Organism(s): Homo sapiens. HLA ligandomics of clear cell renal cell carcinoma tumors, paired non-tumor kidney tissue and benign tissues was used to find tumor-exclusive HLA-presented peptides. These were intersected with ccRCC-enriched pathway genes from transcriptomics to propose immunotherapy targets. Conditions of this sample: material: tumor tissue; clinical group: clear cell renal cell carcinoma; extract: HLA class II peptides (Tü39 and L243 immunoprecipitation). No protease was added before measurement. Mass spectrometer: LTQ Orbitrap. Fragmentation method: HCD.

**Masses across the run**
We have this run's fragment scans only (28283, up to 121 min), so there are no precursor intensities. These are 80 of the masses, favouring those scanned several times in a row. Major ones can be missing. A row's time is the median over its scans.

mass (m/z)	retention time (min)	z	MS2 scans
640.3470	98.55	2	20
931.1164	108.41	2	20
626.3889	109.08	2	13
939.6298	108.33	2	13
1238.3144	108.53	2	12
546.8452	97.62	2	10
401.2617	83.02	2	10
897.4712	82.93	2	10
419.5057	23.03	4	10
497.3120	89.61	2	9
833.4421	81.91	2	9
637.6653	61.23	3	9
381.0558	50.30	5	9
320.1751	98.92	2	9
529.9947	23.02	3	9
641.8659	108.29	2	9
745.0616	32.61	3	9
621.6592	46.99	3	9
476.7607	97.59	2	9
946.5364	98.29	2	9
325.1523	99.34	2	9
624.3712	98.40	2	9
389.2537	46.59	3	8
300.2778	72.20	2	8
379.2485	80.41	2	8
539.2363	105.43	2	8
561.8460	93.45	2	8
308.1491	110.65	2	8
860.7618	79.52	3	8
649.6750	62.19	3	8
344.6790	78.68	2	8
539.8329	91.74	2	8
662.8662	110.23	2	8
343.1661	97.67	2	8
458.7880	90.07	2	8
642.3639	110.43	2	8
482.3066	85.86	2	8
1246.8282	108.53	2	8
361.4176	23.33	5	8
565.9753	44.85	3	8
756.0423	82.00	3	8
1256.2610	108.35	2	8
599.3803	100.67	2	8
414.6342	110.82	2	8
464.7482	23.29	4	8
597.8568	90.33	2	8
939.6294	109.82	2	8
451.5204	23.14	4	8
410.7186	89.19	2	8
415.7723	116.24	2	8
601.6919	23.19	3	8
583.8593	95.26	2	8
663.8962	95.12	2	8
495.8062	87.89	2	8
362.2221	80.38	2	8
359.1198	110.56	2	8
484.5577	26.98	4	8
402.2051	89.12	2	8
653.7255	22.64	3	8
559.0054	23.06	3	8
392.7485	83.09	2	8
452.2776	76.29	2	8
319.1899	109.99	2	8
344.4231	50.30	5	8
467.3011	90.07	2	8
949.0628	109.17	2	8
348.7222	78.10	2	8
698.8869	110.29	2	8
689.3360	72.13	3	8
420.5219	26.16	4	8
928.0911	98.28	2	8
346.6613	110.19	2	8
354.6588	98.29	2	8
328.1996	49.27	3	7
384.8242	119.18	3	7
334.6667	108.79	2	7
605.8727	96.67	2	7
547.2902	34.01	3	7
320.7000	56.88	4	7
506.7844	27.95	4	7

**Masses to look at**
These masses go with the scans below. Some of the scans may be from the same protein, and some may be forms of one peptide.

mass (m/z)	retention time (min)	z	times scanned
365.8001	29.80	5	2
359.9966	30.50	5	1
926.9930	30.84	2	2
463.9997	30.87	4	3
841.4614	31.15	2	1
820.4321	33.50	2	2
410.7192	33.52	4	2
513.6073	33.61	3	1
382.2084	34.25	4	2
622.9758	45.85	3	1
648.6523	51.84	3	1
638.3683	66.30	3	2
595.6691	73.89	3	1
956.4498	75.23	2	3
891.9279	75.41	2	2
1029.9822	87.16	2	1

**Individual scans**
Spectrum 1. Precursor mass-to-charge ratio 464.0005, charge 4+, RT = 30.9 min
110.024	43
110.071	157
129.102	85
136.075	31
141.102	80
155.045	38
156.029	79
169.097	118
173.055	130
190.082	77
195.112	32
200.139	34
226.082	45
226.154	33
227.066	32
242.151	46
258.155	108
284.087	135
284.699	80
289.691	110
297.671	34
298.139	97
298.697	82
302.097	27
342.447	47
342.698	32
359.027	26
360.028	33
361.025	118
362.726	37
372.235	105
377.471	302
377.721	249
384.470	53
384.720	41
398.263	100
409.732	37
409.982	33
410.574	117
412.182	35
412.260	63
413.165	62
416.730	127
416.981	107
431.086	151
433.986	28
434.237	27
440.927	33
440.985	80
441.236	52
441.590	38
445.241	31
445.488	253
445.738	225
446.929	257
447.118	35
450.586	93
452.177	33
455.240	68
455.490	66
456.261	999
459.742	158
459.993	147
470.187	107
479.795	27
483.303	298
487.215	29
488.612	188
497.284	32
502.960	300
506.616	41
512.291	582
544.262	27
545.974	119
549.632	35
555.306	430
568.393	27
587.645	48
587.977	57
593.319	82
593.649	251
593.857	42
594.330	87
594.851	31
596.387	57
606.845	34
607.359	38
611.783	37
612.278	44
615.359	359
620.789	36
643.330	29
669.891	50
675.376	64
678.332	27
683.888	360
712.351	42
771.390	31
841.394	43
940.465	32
Peak assignments:
- 190.08: y2 +NG
- 487.22: y5 +PAE
- 258.16: b2 +RT
- 483.30: b4 +PK
- 596.39: b5 +I
- 298.70: b5(2+)
- 362.73: b6(2+) +Q
- 412.26: b7(2+) +V
- 615.36: b10(2+) +YSR
- 410.57: b10(3+)
- 683.89: b11(2+) +H
- 456.26: b11(3+)
- 488.61: b12(3+) +P
- 512.29: b13(3+) +A
- 555.31: b14(3+) +E
- 593.32: b15(3+) +N
- 173.06: y2-NH3
- 302.10: y3-NH3
- 470.19: y5-NH3
- 620.79: y11-NH3(2+)
- 289.69: b5-H2O(2+)
- 606.85: b10-NH3(2+)
- 675.38: b11-NH3(2+)
- 568.39: a5
- 459.74: p-NH3(4+)
- 141.10: internal-PA-CO
- 169.10: internal-PA
- 226.15: internal-PK
- 242.15: internal-IQ
- 298.14: internal-PAE
- 412.18: internal-PAEN
- 544.26: internal-YSRH
- 110.07: imm. H
- 136.08: imm. Y
- 459.99: p-NH3(4+)+i
Best hit: RTPKIQVYSRHPAENG, 99%

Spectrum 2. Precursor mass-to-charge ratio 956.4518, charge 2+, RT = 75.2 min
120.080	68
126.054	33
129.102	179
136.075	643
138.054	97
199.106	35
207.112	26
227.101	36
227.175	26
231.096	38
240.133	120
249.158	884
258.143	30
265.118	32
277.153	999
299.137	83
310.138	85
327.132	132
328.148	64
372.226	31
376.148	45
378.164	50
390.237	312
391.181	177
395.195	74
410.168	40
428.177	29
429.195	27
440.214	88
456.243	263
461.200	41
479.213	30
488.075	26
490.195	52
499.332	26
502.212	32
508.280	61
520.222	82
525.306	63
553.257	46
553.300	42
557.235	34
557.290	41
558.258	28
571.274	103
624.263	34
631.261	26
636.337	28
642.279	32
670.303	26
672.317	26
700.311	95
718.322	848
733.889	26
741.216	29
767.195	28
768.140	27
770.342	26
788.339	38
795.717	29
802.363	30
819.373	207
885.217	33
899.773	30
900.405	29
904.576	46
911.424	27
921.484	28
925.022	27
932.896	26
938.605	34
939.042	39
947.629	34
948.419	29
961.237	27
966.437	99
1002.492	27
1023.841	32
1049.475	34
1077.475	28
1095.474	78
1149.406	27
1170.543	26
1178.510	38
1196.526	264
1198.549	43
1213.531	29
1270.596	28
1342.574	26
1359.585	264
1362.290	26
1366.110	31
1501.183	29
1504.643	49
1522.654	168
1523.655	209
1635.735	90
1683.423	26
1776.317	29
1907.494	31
Peak assignments:
- 391.18: y3 +KDE
- 520.22: y4 +E
- 718.32: y6 +PT
- 819.37: y7 +T
- 966.44: y8 +F
- 1095.47: y9 +E
- 1196.53: y10 +T
- 1359.59: y11 +Y
- 1522.65: y12 +Y
- 1635.74: y13 +L
- 277.15: b2 +YL
- 390.24: b3 +L
- 553.30: b4 +Y
- 502.21: y4-H2O
- 700.31: y6-H2O
- 948.42: y8-H2O
- 1077.48: y9-H2O
- 1178.51: y10-H2O
- 1342.57: y11-NH3
- 1504.64: y12-H2O
- 372.23: b3-H2O
- 249.16: a2
- 525.31: a4
- 199.11: internal-TP
- 227.18: internal-LL
- 231.10: internal-TE
- 240.13: internal-EK-H2O
- 258.14: internal-EK
- 265.12: internal-YT
- 299.14: internal-YY-CO
- 310.14: internal-PTE-H2O
- 327.13: internal-YY
- 328.15: internal-PTE
- 378.16: internal-TEF
- 410.17: internal-YYT-H2O
- 428.18: internal-YYT
- 429.20: internal-TPTE
- 440.21: internal-LYY
- 456.24: internal-PTEK
- 479.21: internal-TEFT
- 571.27: internal-PTEKD
- 120.08: imm. F
- 136.08: imm. Y
- 1523.66: y12+i
Best hit: YLLYYTEFTPTEKDE, 99%

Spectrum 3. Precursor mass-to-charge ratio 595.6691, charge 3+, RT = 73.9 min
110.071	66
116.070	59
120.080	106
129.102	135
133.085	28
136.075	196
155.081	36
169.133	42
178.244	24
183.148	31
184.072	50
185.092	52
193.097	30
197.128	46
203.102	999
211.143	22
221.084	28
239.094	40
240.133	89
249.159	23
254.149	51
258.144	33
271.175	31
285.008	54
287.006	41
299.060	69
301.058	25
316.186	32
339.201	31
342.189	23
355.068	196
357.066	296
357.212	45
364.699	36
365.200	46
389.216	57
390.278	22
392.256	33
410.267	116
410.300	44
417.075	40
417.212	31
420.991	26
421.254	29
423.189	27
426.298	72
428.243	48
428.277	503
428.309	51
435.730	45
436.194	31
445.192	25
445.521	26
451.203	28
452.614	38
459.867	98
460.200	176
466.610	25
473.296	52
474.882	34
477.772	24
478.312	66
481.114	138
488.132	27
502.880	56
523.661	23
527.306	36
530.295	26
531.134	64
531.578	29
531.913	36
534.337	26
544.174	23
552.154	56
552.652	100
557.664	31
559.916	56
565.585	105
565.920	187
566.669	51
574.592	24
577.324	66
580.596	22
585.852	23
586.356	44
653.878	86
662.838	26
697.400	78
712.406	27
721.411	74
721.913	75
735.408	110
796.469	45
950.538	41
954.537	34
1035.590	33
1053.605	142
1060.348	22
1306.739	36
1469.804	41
Peak assignments:
- 203.10: y2 +PS
- 316.19: y3 +L
- 552.65: y15(3+)
- 258.14: b2 +EK
- 357.21: b3 +V
- 954.54: b8
- 477.77: b8(2+)
- 1053.61: b9 +V
- 527.31: b9(2+)
- 1306.74: b12 +PVG
- 653.88: b12(2+)
- 1469.80: b13 +Y
- 735.41: b13(2+)
- 185.09: y2-H2O
- 240.13: b2-H2O
- 339.20: b3-H2O
- 1035.59: b9-H2O
- 254.15: internal-PVG
- 417.21: internal-PVGY
- 421.25: internal-IAHV
- 530.30: internal-PVGYL
- 110.07: imm. H
- 136.08: imm. Y
Best hit: EKVYIIAHVPVGYLPS, 90%

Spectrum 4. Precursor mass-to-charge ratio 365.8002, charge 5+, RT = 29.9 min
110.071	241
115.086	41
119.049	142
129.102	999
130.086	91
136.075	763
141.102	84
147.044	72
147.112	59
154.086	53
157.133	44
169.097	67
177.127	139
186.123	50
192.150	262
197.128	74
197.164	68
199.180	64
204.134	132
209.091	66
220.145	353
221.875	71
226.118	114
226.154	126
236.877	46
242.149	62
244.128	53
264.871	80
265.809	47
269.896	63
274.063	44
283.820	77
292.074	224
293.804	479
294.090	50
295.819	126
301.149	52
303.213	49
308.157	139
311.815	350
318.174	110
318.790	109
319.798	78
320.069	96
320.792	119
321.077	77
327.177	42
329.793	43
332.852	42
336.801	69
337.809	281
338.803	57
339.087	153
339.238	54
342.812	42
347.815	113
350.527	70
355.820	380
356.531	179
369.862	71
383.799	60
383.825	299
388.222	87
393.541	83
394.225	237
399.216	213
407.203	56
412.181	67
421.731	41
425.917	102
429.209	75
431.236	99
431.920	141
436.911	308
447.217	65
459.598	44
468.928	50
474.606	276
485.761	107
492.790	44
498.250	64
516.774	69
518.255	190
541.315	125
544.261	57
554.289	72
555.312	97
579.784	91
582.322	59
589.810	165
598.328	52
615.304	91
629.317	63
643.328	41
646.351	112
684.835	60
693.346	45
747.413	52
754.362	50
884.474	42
Peak assignments:
- 147.11: y1 +K
- 204.13: y2 +G
- 318.17: y3 +N
- 447.22: y4 +E
- 518.26: y5 +A
- 615.30: y6 +P
- 308.16: y6(2+)
- 498.25: y9(2+) +SRH
- 579.78: y10(2+) +Y
- 629.32: y11(2+) +V
- 693.35: y12(2+) +Q
- 129.10: y1-H2O
- 130.09: y1-NH3
- 186.12: y2-H2O
- 301.15: y3-NH3
- 429.21: y4-H2O
- 684.84: y12-NH3(2+)
- 110.07: imm. H
- 136.08: imm. Y
Best hit: TPKIQVYSRHPAENGK, 99%

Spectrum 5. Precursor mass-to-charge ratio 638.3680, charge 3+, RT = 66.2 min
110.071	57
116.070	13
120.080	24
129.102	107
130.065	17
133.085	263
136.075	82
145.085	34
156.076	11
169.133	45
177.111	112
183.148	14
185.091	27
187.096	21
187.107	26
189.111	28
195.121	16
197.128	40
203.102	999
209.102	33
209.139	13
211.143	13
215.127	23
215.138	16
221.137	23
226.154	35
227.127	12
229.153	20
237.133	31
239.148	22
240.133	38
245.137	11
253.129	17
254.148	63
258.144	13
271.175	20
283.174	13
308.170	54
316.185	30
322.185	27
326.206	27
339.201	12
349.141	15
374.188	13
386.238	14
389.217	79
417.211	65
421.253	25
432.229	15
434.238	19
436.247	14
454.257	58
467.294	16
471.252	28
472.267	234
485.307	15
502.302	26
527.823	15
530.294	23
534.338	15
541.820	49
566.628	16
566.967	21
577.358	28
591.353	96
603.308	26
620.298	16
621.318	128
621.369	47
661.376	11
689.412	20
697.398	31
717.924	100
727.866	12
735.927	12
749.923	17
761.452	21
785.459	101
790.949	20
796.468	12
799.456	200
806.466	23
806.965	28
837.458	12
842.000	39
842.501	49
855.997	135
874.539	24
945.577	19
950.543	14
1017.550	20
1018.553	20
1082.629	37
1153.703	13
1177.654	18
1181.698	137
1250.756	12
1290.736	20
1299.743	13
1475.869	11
Against scan 3, the neutral mass is about 128.10 Da heavier. The peaks in common include scan 3's y2 and y3. Moved by the same mass, divided by the ion's charge: that scan's b2 to 386.24 (b3 here), b3 to 485.31 (b4 here), b8 to 1082.63 (b9 here), b8(2+) to 541.82 (b9(2+) here), b9 to 1181.70 (b10 here).
Peak assignments:
- 203.10: y2 +PS
- 316.19: y3 +L
- 258.14: b2 +KE
- 386.24: b3 +K
- 485.31: b4 +V
- 761.45: b6 +YI
- 874.54: b7 +I
- 945.58: b8 +A
- 1082.63: b9 +H
- 541.82: b9(2+)
- 1181.70: b10 +V
- 591.35: b10(2+)
- 689.41: b12(2+) +PV
- 717.92: b13(2+) +G
- 799.46: b14(2+) +Y
- 856.00: b15(2+) +L
- 185.09: y2-H2O
- 240.13: b2-H2O
- 467.29: b4-H2O
- 790.95: b14-NH3(2+)
- 1153.70: a10
- 169.13: internal-VP-CO
- 183.15: internal-LP-CO
- 197.13: internal-VP
- 209.10: internal-AH
- 209.14: internal-HV-CO
- 211.14: internal-LP
- 237.13: internal-HV
- 254.15: internal-PVG
- 308.17: internal-AHV
- 322.19: internal-IAH
- 417.21: internal-PVGY
- 421.25: internal-IAHV
- 530.29: internal-PVGYL
- 110.07: imm. H
- 136.08: imm. Y
Best hit: KEKVYIIAHVPVGYLPS, 99%

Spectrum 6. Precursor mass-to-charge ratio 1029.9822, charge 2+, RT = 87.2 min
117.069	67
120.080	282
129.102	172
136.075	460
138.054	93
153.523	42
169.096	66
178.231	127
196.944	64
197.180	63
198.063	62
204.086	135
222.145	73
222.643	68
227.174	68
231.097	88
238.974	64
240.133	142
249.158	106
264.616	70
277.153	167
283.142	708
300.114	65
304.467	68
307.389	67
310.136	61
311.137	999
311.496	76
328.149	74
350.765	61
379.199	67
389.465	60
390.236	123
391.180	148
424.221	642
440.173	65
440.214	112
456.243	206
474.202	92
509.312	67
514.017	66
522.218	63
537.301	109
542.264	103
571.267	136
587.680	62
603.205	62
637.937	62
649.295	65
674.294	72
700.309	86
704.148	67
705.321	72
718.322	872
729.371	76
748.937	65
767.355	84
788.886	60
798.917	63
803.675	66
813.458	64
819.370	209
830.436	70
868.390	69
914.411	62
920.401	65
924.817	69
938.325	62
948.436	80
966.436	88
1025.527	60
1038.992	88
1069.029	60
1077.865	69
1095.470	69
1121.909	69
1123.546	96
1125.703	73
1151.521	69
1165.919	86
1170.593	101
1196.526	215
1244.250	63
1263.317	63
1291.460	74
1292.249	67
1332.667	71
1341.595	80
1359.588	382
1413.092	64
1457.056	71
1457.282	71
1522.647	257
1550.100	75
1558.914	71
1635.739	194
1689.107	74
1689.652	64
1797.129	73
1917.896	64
Against scan 2, this peptide measures about 147.06 Da heavier. Recurring here: that scan's y6, y7, y8, y9, y10, y11, y12 and y13. Moved by the same mass: scan 2's b2 to 424.22 (b3 here), b3 to 537.30 (b4 here).
Peak assignments:
- 391.18: y3 +KDE
- 718.32: y6 +PTE
- 819.37: y7 +T
- 966.44: y8 +F
- 1095.47: y9 +E
- 1196.53: y10 +T
- 1359.59: y11 +Y
- 1522.65: y12 +Y
- 1635.74: y13 +L
- 311.14: b2 +FY
- 424.22: b3 +L
- 537.30: b4 +L
- 700.31: y6-H2O
- 283.14: a2
- 509.31: a4
- 227.17: internal-LL
- 231.10: internal-TE
- 249.16: internal-YL-CO
- 277.15: internal-YL
- 310.14: internal-PTE-H2O
- 328.15: internal-PTE
- 390.24: internal-YLL
- 440.21: internal-LYY
- 456.24: internal-PTEK
- 571.27: internal-PTEKD
- 120.08: imm. F
- 136.08: imm. Y
Best hit: FYLLYYTEFTPTEKDE, 99%

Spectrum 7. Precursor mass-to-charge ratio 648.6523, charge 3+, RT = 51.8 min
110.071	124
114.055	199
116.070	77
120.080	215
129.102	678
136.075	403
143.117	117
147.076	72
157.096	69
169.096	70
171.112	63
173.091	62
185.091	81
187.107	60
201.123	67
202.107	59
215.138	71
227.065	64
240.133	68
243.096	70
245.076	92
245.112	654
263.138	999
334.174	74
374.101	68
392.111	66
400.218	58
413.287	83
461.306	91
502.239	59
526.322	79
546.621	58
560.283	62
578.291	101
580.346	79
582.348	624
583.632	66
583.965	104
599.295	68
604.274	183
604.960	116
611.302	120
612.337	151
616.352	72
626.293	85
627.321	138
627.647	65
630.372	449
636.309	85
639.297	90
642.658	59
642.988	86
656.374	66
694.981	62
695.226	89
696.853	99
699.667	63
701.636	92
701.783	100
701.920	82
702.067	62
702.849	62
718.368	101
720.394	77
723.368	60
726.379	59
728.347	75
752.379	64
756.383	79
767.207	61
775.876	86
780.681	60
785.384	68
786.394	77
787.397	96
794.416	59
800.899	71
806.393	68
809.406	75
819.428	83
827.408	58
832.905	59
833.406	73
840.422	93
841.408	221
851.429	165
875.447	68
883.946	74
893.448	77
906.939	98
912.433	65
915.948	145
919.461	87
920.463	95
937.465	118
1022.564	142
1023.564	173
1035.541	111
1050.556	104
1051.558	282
Peak assignments:
- 263.14: y2 +PF
- 334.17: y3 +A
- 726.38: y6 +YKT
- 840.42: y7 +N
- 720.39: y12(2+)
- 851.43: y14(2+) +DM(+15.99)
- 915.95: y15(2+) +E
- 114.06: b1 +(+42.01)-A
- 243.10: b2 +E
- 841.41: b14(2+)
- 819.43: y14-CH4SO(2+)
- 883.95: y15-CH4SO(2+)
- 906.94: y15-H2O(2+)
- 912.43: b8-CH4SO
- 627.32: p-CH4SO(3+)
- 374.10: internal-EDM(+15.99)-H2O
- 392.11: internal-EDM(+15.99)
- 120.08: imm. F
- 136.08: imm. Y
Best hit: (+42.01)-AEDM(+15.99)ETKIKNYKTAPF, 90%

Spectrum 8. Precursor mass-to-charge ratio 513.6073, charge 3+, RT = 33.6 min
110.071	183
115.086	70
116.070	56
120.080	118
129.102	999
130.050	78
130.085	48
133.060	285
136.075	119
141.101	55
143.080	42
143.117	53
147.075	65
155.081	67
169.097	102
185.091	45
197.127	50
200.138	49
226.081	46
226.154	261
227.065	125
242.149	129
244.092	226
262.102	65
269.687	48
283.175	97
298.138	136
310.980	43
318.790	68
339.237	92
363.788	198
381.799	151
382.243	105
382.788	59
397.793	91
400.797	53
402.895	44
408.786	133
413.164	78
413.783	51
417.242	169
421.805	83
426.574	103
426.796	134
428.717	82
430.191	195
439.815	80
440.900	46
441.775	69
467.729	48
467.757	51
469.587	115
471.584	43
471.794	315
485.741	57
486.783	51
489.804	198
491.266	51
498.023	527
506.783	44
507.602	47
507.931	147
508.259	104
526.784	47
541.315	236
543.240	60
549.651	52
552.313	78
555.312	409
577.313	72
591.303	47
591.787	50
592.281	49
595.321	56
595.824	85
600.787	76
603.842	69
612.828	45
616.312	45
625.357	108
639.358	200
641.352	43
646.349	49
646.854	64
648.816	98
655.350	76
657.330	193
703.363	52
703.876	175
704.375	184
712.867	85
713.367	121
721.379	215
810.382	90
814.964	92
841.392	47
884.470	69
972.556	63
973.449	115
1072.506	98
Peak assignments:
- 133.06: y1 +N
- 262.10: y2 +E
- 430.19: y4 +PA
- 810.38: y7 +SRH
- 973.45: y8 +Y
- 1072.51: y9 +V
- 600.79: y10(2+) +Q
- 657.33: y11(2+) +I
- 721.38: y12(2+) +K
- 226.15: b2 +PK
- 339.24: b3 +I
- 972.56: b8
- 486.78: b8(2+)
- 555.31: b9(2+) +H
- 603.84: b10(2+) +P
- 639.36: b11(2+) +A
- 703.88: b12(2+) +E
- 244.09: y2-H2O
- 413.16: y4-NH3
- 591.79: y10-H2O(2+)
- 592.28: y10-NH3(2+)
- 648.82: y11-NH3(2+)
- 712.87: y12-NH3(2+)
- 595.32: b10-NH3(2+)
- 507.60: p-H2O(3+)
- 507.93: p-NH3(3+)
- 298.14: internal-PAE
- 110.07: imm. H
- 136.08: imm. Y
- 704.38: b12(2+)+i
- 713.37: y12-NH3(2+)+i
Best hit: PKIQVYSRHPAEN, 99%

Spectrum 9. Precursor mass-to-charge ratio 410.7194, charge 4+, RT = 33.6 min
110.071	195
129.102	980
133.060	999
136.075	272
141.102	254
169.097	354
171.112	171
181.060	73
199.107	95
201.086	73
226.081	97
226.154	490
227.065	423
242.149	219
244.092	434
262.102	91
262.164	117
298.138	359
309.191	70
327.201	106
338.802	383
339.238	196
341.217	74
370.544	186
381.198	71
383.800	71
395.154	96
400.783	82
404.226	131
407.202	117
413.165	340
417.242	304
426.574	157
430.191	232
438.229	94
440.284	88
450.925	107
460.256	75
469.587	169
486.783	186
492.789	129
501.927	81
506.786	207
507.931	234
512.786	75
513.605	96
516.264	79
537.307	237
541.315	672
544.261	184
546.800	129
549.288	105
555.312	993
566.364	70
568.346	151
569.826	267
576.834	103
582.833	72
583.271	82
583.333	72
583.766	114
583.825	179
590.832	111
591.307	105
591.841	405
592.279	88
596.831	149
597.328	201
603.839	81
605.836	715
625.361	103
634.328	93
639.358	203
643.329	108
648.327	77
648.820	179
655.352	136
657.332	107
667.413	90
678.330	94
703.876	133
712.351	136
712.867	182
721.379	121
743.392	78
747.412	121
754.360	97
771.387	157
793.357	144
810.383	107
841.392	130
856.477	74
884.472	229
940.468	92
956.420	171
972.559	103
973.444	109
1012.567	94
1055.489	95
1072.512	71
Against scan 8, this peptide measures about 101.05 Da heavier. Recurring here: scan 8's y1, y2, y4, y7, y8, y9, y11(2+) and y12(2+). Shifted by that mass, divided by the ion's charge: scan 8's b2 to 327.20 (b3 here), b3 to 440.28 (b4 here), b8(2+) to 537.31 (b9(2+) here), b9(2+) to 605.84 (b10(2+) here).
Peak assignments:
- 133.06: y1 +N
- 262.10: y2 +E
- 430.19: y4 +PA
- 810.38: y7 +SRH
- 973.44: y8 +Y
- 1072.51: y9 +V
- 657.33: y11(2+) +IQ
- 721.38: y12(2+) +K
- 513.61: y13(3+) +P
- 199.11: b2 +TP
- 327.20: b3 +K
- 440.28: b4 +I
- 568.35: b5 +Q
- 667.41: b6 +V
- 537.31: b9(2+) +YSR
- 605.84: b10(2+) +H
- 404.23: b10(3+)
- 460.26: b12(3+) +PA
- 244.09: y2-H2O
- 413.17: y4-NH3
- 793.36: y7-NH3
- 956.42: y8-NH3
- 1055.49: y9-NH3
- 592.28: y10-NH3(2+)
- 648.33: y11-H2O(2+)
- 648.82: y11-NH3(2+)
- 712.87: y12-NH3(2+)
- 309.19: b3-H2O
- 596.83: b10-H2O(2+)
- 597.33: b10-NH3(2+)
- 171.11: a2
- 298.14: internal-PAE
- 339.24: internal-PKI
- 341.22: internal-IQV
- 381.20: internal-SRH
- 407.20: internal-YSR
- 544.26: internal-YSRH
- 566.36: internal-PKIQV
- 110.07: imm. H
- 136.08: imm. Y
Best hit: TPKIQVYSRHPAEN, 99%

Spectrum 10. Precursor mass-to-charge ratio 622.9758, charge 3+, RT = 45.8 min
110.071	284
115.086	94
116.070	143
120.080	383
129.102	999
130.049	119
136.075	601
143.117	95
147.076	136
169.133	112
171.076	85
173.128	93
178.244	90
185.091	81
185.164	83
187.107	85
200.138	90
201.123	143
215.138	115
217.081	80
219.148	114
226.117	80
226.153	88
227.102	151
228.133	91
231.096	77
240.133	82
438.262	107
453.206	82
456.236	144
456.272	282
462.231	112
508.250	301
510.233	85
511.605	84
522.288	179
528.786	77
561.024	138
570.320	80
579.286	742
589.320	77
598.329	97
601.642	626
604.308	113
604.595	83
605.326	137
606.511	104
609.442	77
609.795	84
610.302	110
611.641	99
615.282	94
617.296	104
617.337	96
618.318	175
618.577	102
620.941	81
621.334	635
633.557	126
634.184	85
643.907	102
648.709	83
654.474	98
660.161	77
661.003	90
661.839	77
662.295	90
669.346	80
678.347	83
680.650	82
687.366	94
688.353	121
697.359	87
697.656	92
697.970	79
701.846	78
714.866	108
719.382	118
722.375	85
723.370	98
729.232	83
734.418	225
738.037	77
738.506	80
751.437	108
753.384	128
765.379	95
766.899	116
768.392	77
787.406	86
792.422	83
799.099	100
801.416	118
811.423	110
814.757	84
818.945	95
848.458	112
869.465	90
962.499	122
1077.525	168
Peak assignments:
- 226.12: y3(2+) +RFE
- 508.25: y4 +G
- 621.33: y5 +L
- 734.42: y6 +L
- 848.46: y7 +N
- 962.50: y8 +N
- 1077.53: y9 +D
- 662.30: b6
- 453.21: b8(2+) +KD
- 510.23: b9(2+) +N
- 130.05: y1-H2O
- 604.31: y5-NH3
- 615.28: b11-NH3(2+)
- 601.64: p-CH4SO(3+)
- 617.30: p-NH3(3+)
- 120.08: imm. F
Best hit: GERAM(+15.99)TKDNNLLGRFE, 99%

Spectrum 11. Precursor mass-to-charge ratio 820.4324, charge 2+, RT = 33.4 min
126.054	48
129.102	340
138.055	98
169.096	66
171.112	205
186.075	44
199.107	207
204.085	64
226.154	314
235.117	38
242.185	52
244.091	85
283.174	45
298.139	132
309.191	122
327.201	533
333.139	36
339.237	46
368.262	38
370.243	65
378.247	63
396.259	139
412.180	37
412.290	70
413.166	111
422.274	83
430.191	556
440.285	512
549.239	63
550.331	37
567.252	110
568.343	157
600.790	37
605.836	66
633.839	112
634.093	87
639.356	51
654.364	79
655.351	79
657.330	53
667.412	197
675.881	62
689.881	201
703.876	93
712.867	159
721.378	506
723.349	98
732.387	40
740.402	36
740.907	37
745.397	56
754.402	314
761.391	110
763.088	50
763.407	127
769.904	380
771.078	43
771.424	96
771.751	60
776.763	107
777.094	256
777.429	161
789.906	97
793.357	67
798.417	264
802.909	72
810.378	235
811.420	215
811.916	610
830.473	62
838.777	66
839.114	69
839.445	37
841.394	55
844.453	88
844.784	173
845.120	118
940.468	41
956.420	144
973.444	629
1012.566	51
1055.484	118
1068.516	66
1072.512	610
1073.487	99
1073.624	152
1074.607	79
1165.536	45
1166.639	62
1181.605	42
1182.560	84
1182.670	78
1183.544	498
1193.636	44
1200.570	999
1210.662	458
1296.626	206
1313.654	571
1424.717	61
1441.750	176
The same neutral mass as scan 9, in a different charge state and at about the same time. The peaks in common include that scan's b6, b10(2+), y4, y7, y8, y9, y11(2+) and y12(2+).
Peak assignments:
- 333.14: y3 +AEN
- 430.19: y4 +P
- 567.25: y5 +H
- 723.35: y6 +R
- 810.38: y7 +S
- 973.44: y8 +Y
- 1072.51: y9 +V
- 1200.57: y10 +Q
- 600.79: y10(2+)
- 1313.65: y11 +I
- 657.33: y11(2+)
- 1441.75: y12 +K
- 721.38: y12(2+)
- 769.90: y13(2+) +P
- 199.11: b2 +TP
- 327.20: b3 +K
- 440.29: b4 +I
- 568.34: b5 +Q
- 667.41: b6 +V
- 830.47: b7 +Y
- 1210.66: b10 +SRH
- 605.84: b10(2+)
- 654.36: b11(2+) +P
- 689.88: b12(2+) +A
- 754.40: b13(2+) +E
- 244.09: y2-H2O
- 412.18: y4-H2O
- 413.17: y4-NH3
- 549.24: y5-H2O
- 793.36: y7-NH3
- 956.42: y8-NH3
- 1055.48: y9-NH3
- 1182.56: y10-H2O
- 1183.54: y10-NH3
- 1296.63: y11-NH3
- 1424.72: y12-NH3
- 712.87: y12-NH3(2+)
- 761.39: y13-NH3(2+)
- 309.19: b3-H2O
- 422.27: b4-H2O
- 550.33: b5-H2O
- 1193.64: b10-NH3
- 745.40: b13-H2O(2+)
- 171.11: a2
- 412.29: a4
- 1182.67: a10
- 811.42: p-H2O(2+)
- 811.92: p-NH3(2+)
- 169.10: internal-PA
- 226.15: internal-PK
- 235.12: internal-HP
- 242.19: internal-KI
- 298.14: internal-PAE
- 339.24: internal-PKI
- 370.24: internal-KIQ
Best hit: TPKIQVYSRHPAEN, 99%

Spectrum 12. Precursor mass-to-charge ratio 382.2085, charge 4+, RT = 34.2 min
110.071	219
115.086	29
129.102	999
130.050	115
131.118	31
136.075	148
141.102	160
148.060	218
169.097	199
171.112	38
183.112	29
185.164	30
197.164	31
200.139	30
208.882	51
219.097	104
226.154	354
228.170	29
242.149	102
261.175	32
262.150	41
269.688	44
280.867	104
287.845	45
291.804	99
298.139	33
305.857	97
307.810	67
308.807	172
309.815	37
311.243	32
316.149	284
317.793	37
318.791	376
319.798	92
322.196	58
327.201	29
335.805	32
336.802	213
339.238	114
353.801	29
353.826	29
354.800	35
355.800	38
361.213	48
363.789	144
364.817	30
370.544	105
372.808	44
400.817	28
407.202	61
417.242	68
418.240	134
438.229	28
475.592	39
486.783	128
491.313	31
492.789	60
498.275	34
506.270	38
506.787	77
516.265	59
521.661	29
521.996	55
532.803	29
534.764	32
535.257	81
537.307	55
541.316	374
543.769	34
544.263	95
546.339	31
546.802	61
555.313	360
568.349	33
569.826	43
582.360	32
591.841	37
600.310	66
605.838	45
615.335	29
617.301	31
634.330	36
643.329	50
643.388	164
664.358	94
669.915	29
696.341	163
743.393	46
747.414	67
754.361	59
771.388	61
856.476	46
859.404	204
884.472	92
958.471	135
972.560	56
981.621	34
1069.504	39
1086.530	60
Against scan 9, this peptide measures about 114.04 Da lighter. Recurring here: that scan's b3, b5, b9(2+) and b10(2+). Moved by the same mass: that scan's y2 to 148.06 (y1 here), y4 to 316.15 (y3 here), y7 to 696.34 (y6 here), y8 to 859.40 (y7 here), y9 to 958.47 (y8 here).
Peak assignments:
- 148.06: y1 +E
- 219.10: y2 +A
- 316.15: y3 +P
- 696.34: y6 +SRH
- 859.40: y7 +Y
- 958.47: y8 +V
- 1086.53: y9 +Q
- 543.77: y9(2+)
- 600.31: y10(2+) +I
- 664.36: y11(2+) +K
- 475.59: y12(3+) +P
- 327.20: b3 +TPK
- 568.35: b5 +IQ
- 537.31: b9(2+)
- 605.84: b10(2+) +H
- 130.05: y1-H2O
- 298.14: y3-H2O
- 1069.50: y9-NH3
- 534.76: y9-H2O(2+)
- 535.26: y9-NH3(2+)
- 171.11: a2
- 339.24: internal-PKI
- 407.20: internal-YSR
- 506.27: internal-VYSR
- 544.26: internal-YSRH
- 110.07: imm. H
- 136.08: imm. Y
Best hit: TPKIQVYSRHPAE, 99%

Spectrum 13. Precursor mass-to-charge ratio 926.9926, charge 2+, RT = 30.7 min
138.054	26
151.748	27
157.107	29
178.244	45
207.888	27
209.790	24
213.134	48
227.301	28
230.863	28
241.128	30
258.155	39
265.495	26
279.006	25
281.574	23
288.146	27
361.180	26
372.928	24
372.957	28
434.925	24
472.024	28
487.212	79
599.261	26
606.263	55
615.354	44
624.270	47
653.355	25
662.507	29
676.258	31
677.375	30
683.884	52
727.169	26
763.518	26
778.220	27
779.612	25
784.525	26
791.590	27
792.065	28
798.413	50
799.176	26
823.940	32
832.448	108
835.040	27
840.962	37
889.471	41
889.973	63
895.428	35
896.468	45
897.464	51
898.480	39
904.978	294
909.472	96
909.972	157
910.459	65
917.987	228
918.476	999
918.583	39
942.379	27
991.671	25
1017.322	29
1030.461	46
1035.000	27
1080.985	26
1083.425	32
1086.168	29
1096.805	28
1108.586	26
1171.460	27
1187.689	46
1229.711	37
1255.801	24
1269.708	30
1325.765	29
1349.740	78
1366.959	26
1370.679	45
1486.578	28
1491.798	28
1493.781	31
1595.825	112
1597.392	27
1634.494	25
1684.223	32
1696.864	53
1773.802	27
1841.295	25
The same neutral mass as scan 1, in a different charge state and at about the same time. Shared peaks include scan 1's b2, b10(2+), b11(2+) and y5.
Peak assignments:
- 487.21: y5
- 624.27: y6 +H
- 1030.46: y9 +YSR
- 1370.68: y12 +IQV
- 1595.83: y14 +PK
- 798.41: y14(2+)
- 1696.86: y15 +T
- 258.16: b2 +RT
- 1229.71: b10
- 615.35: b10(2+)
- 683.88: b11(2+) +H
- 832.45: b14(2+) +PAE
- 889.47: b15(2+) +N
- 606.26: y6-H2O
- 241.13: b2-NH3
- 1349.74: b11-NH3
- 823.94: b14-NH3(2+)
- 917.99: p-H2O(2+)
- 918.48: p-NH3(2+)
- 889.97: b15(2+)+i
Best hit: RTPKIQVYSRHPAENG, 99%

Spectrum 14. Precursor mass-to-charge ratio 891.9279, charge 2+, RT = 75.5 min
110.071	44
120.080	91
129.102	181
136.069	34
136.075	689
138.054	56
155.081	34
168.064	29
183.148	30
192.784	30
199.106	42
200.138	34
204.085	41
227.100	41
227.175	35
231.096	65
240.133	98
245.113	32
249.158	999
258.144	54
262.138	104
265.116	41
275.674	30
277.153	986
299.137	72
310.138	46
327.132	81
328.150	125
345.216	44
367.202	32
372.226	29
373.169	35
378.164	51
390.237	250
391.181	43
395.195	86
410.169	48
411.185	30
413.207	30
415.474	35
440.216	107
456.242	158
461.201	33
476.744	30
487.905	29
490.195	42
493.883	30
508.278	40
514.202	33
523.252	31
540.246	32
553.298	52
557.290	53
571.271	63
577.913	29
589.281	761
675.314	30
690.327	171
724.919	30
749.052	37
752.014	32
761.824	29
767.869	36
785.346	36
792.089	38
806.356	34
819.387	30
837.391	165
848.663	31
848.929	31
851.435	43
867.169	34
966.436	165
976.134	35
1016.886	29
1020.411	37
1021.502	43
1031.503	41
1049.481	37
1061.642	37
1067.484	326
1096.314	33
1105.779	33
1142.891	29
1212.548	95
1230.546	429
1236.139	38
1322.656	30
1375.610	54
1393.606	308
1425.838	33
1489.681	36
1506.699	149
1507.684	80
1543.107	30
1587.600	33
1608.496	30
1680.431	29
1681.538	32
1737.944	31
Compared with scan 2, this peptide measures about 129.05 Da lighter. Recurring here: that scan's b2, b3 and b4. Shifted by that mass: that scan's y3 to 262.14 (y2 here), y4 to 391.18 (y3 here), y6 to 589.28 (y5 here), y7 to 690.33 (y6 here), y8 to 837.39 (y7 here).
Peak assignments:
- 262.14: y2 +KD
- 391.18: y3 +E
- 589.28: y5 +PT
- 690.33: y6 +T
- 837.39: y7 +F
- 966.44: y8 +E
- 1067.48: y9 +T
- 1230.55: y10 +Y
- 1393.61: y11 +Y
- 1506.70: y12 +L
- 277.15: b2 +YL
- 390.24: b3 +L
- 553.30: b4 +Y
- 245.11: y2-NH3
- 373.17: y3-H2O
- 571.27: y5-H2O
- 819.39: y7-H2O
- 1049.48: y9-H2O
- 1375.61: y11-H2O
- 372.23: b3-H2O
- 249.16: a2
- 199.11: internal-TP
- 227.18: internal-LL
- 231.10: internal-TE
- 240.13: internal-EK-H2O
- 258.14: internal-EK
- 265.12: internal-YT
- 299.14: internal-YY-CO
- 310.14: internal-PTE-H2O
- 327.13: internal-YY
- 328.15: internal-PTE
- 378.16: internal-TEF
- 440.22: internal-LYY
- 456.24: internal-PTEK
- 120.08: imm. F
- 136.08: imm. Y
Best hit: YLLYYTEFTPTEKD, 99%

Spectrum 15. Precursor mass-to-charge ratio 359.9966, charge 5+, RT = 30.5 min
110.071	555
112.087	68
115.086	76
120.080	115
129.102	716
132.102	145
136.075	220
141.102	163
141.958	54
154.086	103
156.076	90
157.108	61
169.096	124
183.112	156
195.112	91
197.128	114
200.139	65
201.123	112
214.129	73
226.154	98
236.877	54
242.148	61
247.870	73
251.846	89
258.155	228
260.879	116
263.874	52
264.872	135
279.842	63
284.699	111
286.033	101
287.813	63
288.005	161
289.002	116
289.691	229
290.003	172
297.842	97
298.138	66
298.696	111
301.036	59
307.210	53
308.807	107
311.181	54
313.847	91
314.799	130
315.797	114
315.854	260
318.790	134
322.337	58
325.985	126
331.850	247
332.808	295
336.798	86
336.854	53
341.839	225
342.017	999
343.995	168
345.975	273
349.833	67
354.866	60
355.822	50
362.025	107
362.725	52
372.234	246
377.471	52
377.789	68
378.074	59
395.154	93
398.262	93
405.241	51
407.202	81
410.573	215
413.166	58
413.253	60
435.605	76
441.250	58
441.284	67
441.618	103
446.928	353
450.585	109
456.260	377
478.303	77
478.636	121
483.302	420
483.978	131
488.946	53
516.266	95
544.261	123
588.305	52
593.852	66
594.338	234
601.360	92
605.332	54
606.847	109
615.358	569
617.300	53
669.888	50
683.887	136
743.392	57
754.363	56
Compared with scan 13, the neutral mass is about 57.02 Da lighter. Recurring here: scan 13's b2, b10(2+) and b11(2+).
Peak assignments:
- 258.16: b2 +RT
- 483.30: b4 +PK
- 298.70: b5(2+) +I
- 362.73: b6(2+) +Q
- 615.36: b10(2+)
- 410.57: b10(3+)
- 683.89: b11(2+) +H
- 456.26: b11(3+)
- 413.17: y4-NH3
- 289.69: b5-H2O(2+)
- 606.85: b10-NH3(2+)
- 298.14: internal-PAE
- 407.20: internal-YSR
- 544.26: internal-YSRH
- 110.07: imm. H
- 112.09: imm. R-NH3
- 136.08: imm. Y
Best hit: RTPKIQVYSRHPAEN, 85%

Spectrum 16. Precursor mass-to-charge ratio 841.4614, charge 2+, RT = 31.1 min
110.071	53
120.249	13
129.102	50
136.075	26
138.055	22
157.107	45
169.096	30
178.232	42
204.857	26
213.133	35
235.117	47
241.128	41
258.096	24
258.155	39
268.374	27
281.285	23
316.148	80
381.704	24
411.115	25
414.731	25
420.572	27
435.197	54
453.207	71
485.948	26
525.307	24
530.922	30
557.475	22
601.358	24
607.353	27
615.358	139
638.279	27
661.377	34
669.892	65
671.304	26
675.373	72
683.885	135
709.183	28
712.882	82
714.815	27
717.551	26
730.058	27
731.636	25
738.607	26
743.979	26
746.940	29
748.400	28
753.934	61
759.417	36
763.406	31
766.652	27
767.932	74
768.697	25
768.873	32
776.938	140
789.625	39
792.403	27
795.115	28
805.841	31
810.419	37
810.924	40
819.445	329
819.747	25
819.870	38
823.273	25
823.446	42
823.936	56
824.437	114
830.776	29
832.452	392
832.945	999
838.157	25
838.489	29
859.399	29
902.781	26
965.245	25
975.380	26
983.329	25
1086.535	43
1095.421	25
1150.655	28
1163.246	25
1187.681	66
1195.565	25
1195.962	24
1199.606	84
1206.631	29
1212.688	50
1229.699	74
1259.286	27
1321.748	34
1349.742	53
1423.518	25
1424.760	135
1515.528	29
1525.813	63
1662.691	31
Against scan 15, this peptide measures about 114.04 Da lighter. The peaks in common include that scan's b2, b10(2+) and b11(2+).
Peak assignments:
- 316.15: y3 +PAE
- 453.21: y4 +H
- 859.40: y7 +YSR
- 1086.54: y9 +QV
- 1199.61: y10 +I
- 1424.76: y12 +PK
- 712.88: y12(2+)
- 1525.81: y13 +T
- 763.41: y13(2+)
- 258.16: b2 +RT
- 1229.70: b10
- 615.36: b10(2+)
- 683.89: b11(2+) +H
- 767.93: b13(2+) +PA
- 435.20: y4-H2O
- 241.13: b2-NH3
- 1212.69: b10-NH3
- 1349.74: b11-NH3
- 675.37: b11-NH3(2+)
- 759.42: b13-NH3(2+)
- 832.45: p-H2O(2+)
- 832.95: p-NH3(2+)
- 169.10: internal-PA
- 235.12: internal-HP
- 110.07: imm. H
- 136.08: imm. Y
Best hit: RTPKIQVYSRHPAE, 99%

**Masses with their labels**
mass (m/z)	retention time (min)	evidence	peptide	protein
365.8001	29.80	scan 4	TPKIQVYSRHPAENGK	B2M
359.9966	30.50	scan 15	RTPKIQVYSRHPAEN	B2M
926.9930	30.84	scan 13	RTPKIQVYSRHPAENG	B2M
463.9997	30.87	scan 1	RTPKIQVYSRHPAENG	B2M
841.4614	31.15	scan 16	RTPKIQVYSRHPAE	B2M
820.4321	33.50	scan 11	TPKIQVYSRHPAEN	B2M
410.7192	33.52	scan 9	TPKIQVYSRHPAEN	B2M
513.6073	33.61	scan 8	PKIQVYSRHPAEN	B2M
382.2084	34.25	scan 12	TPKIQVYSRHPAE	B2M
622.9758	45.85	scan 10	GERAM(+15.99)TKDNNLLGRFE	HSPA1A (or a close relative)
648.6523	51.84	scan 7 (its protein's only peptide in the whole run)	(+42.01)-AEDM(+15.99)ETKIKNYKTAPF	COX6B1 (rests on one peptide)
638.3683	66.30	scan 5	KEKVYIIAHVPVGYLPS	SMPDL3A
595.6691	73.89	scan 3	EKVYIIAHVPVGYLPS	SMPDL3A
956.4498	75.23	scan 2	YLLYYTEFTPTEKDE	B2M
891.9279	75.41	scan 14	YLLYYTEFTPTEKD	B2M
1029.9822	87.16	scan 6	FYLLYYTEFTPTEKDE	B2M

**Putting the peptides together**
- Scans 1, 2, 4, 6, 8, 9, 11, 12, 13, 14, 15 and 16: 10 peptides of Beta-2-microglobulin (B2M, P61769). These scans cover residues 23-39 and 82-97 of its 119 residues.
- Scans 3 and 5: 2 peptides of Cyclic GMP-AMP phosphodiesterase SMPDL3A (SMPDL3A, Q92484). These scans cover residues 244-260 of its 453 residues.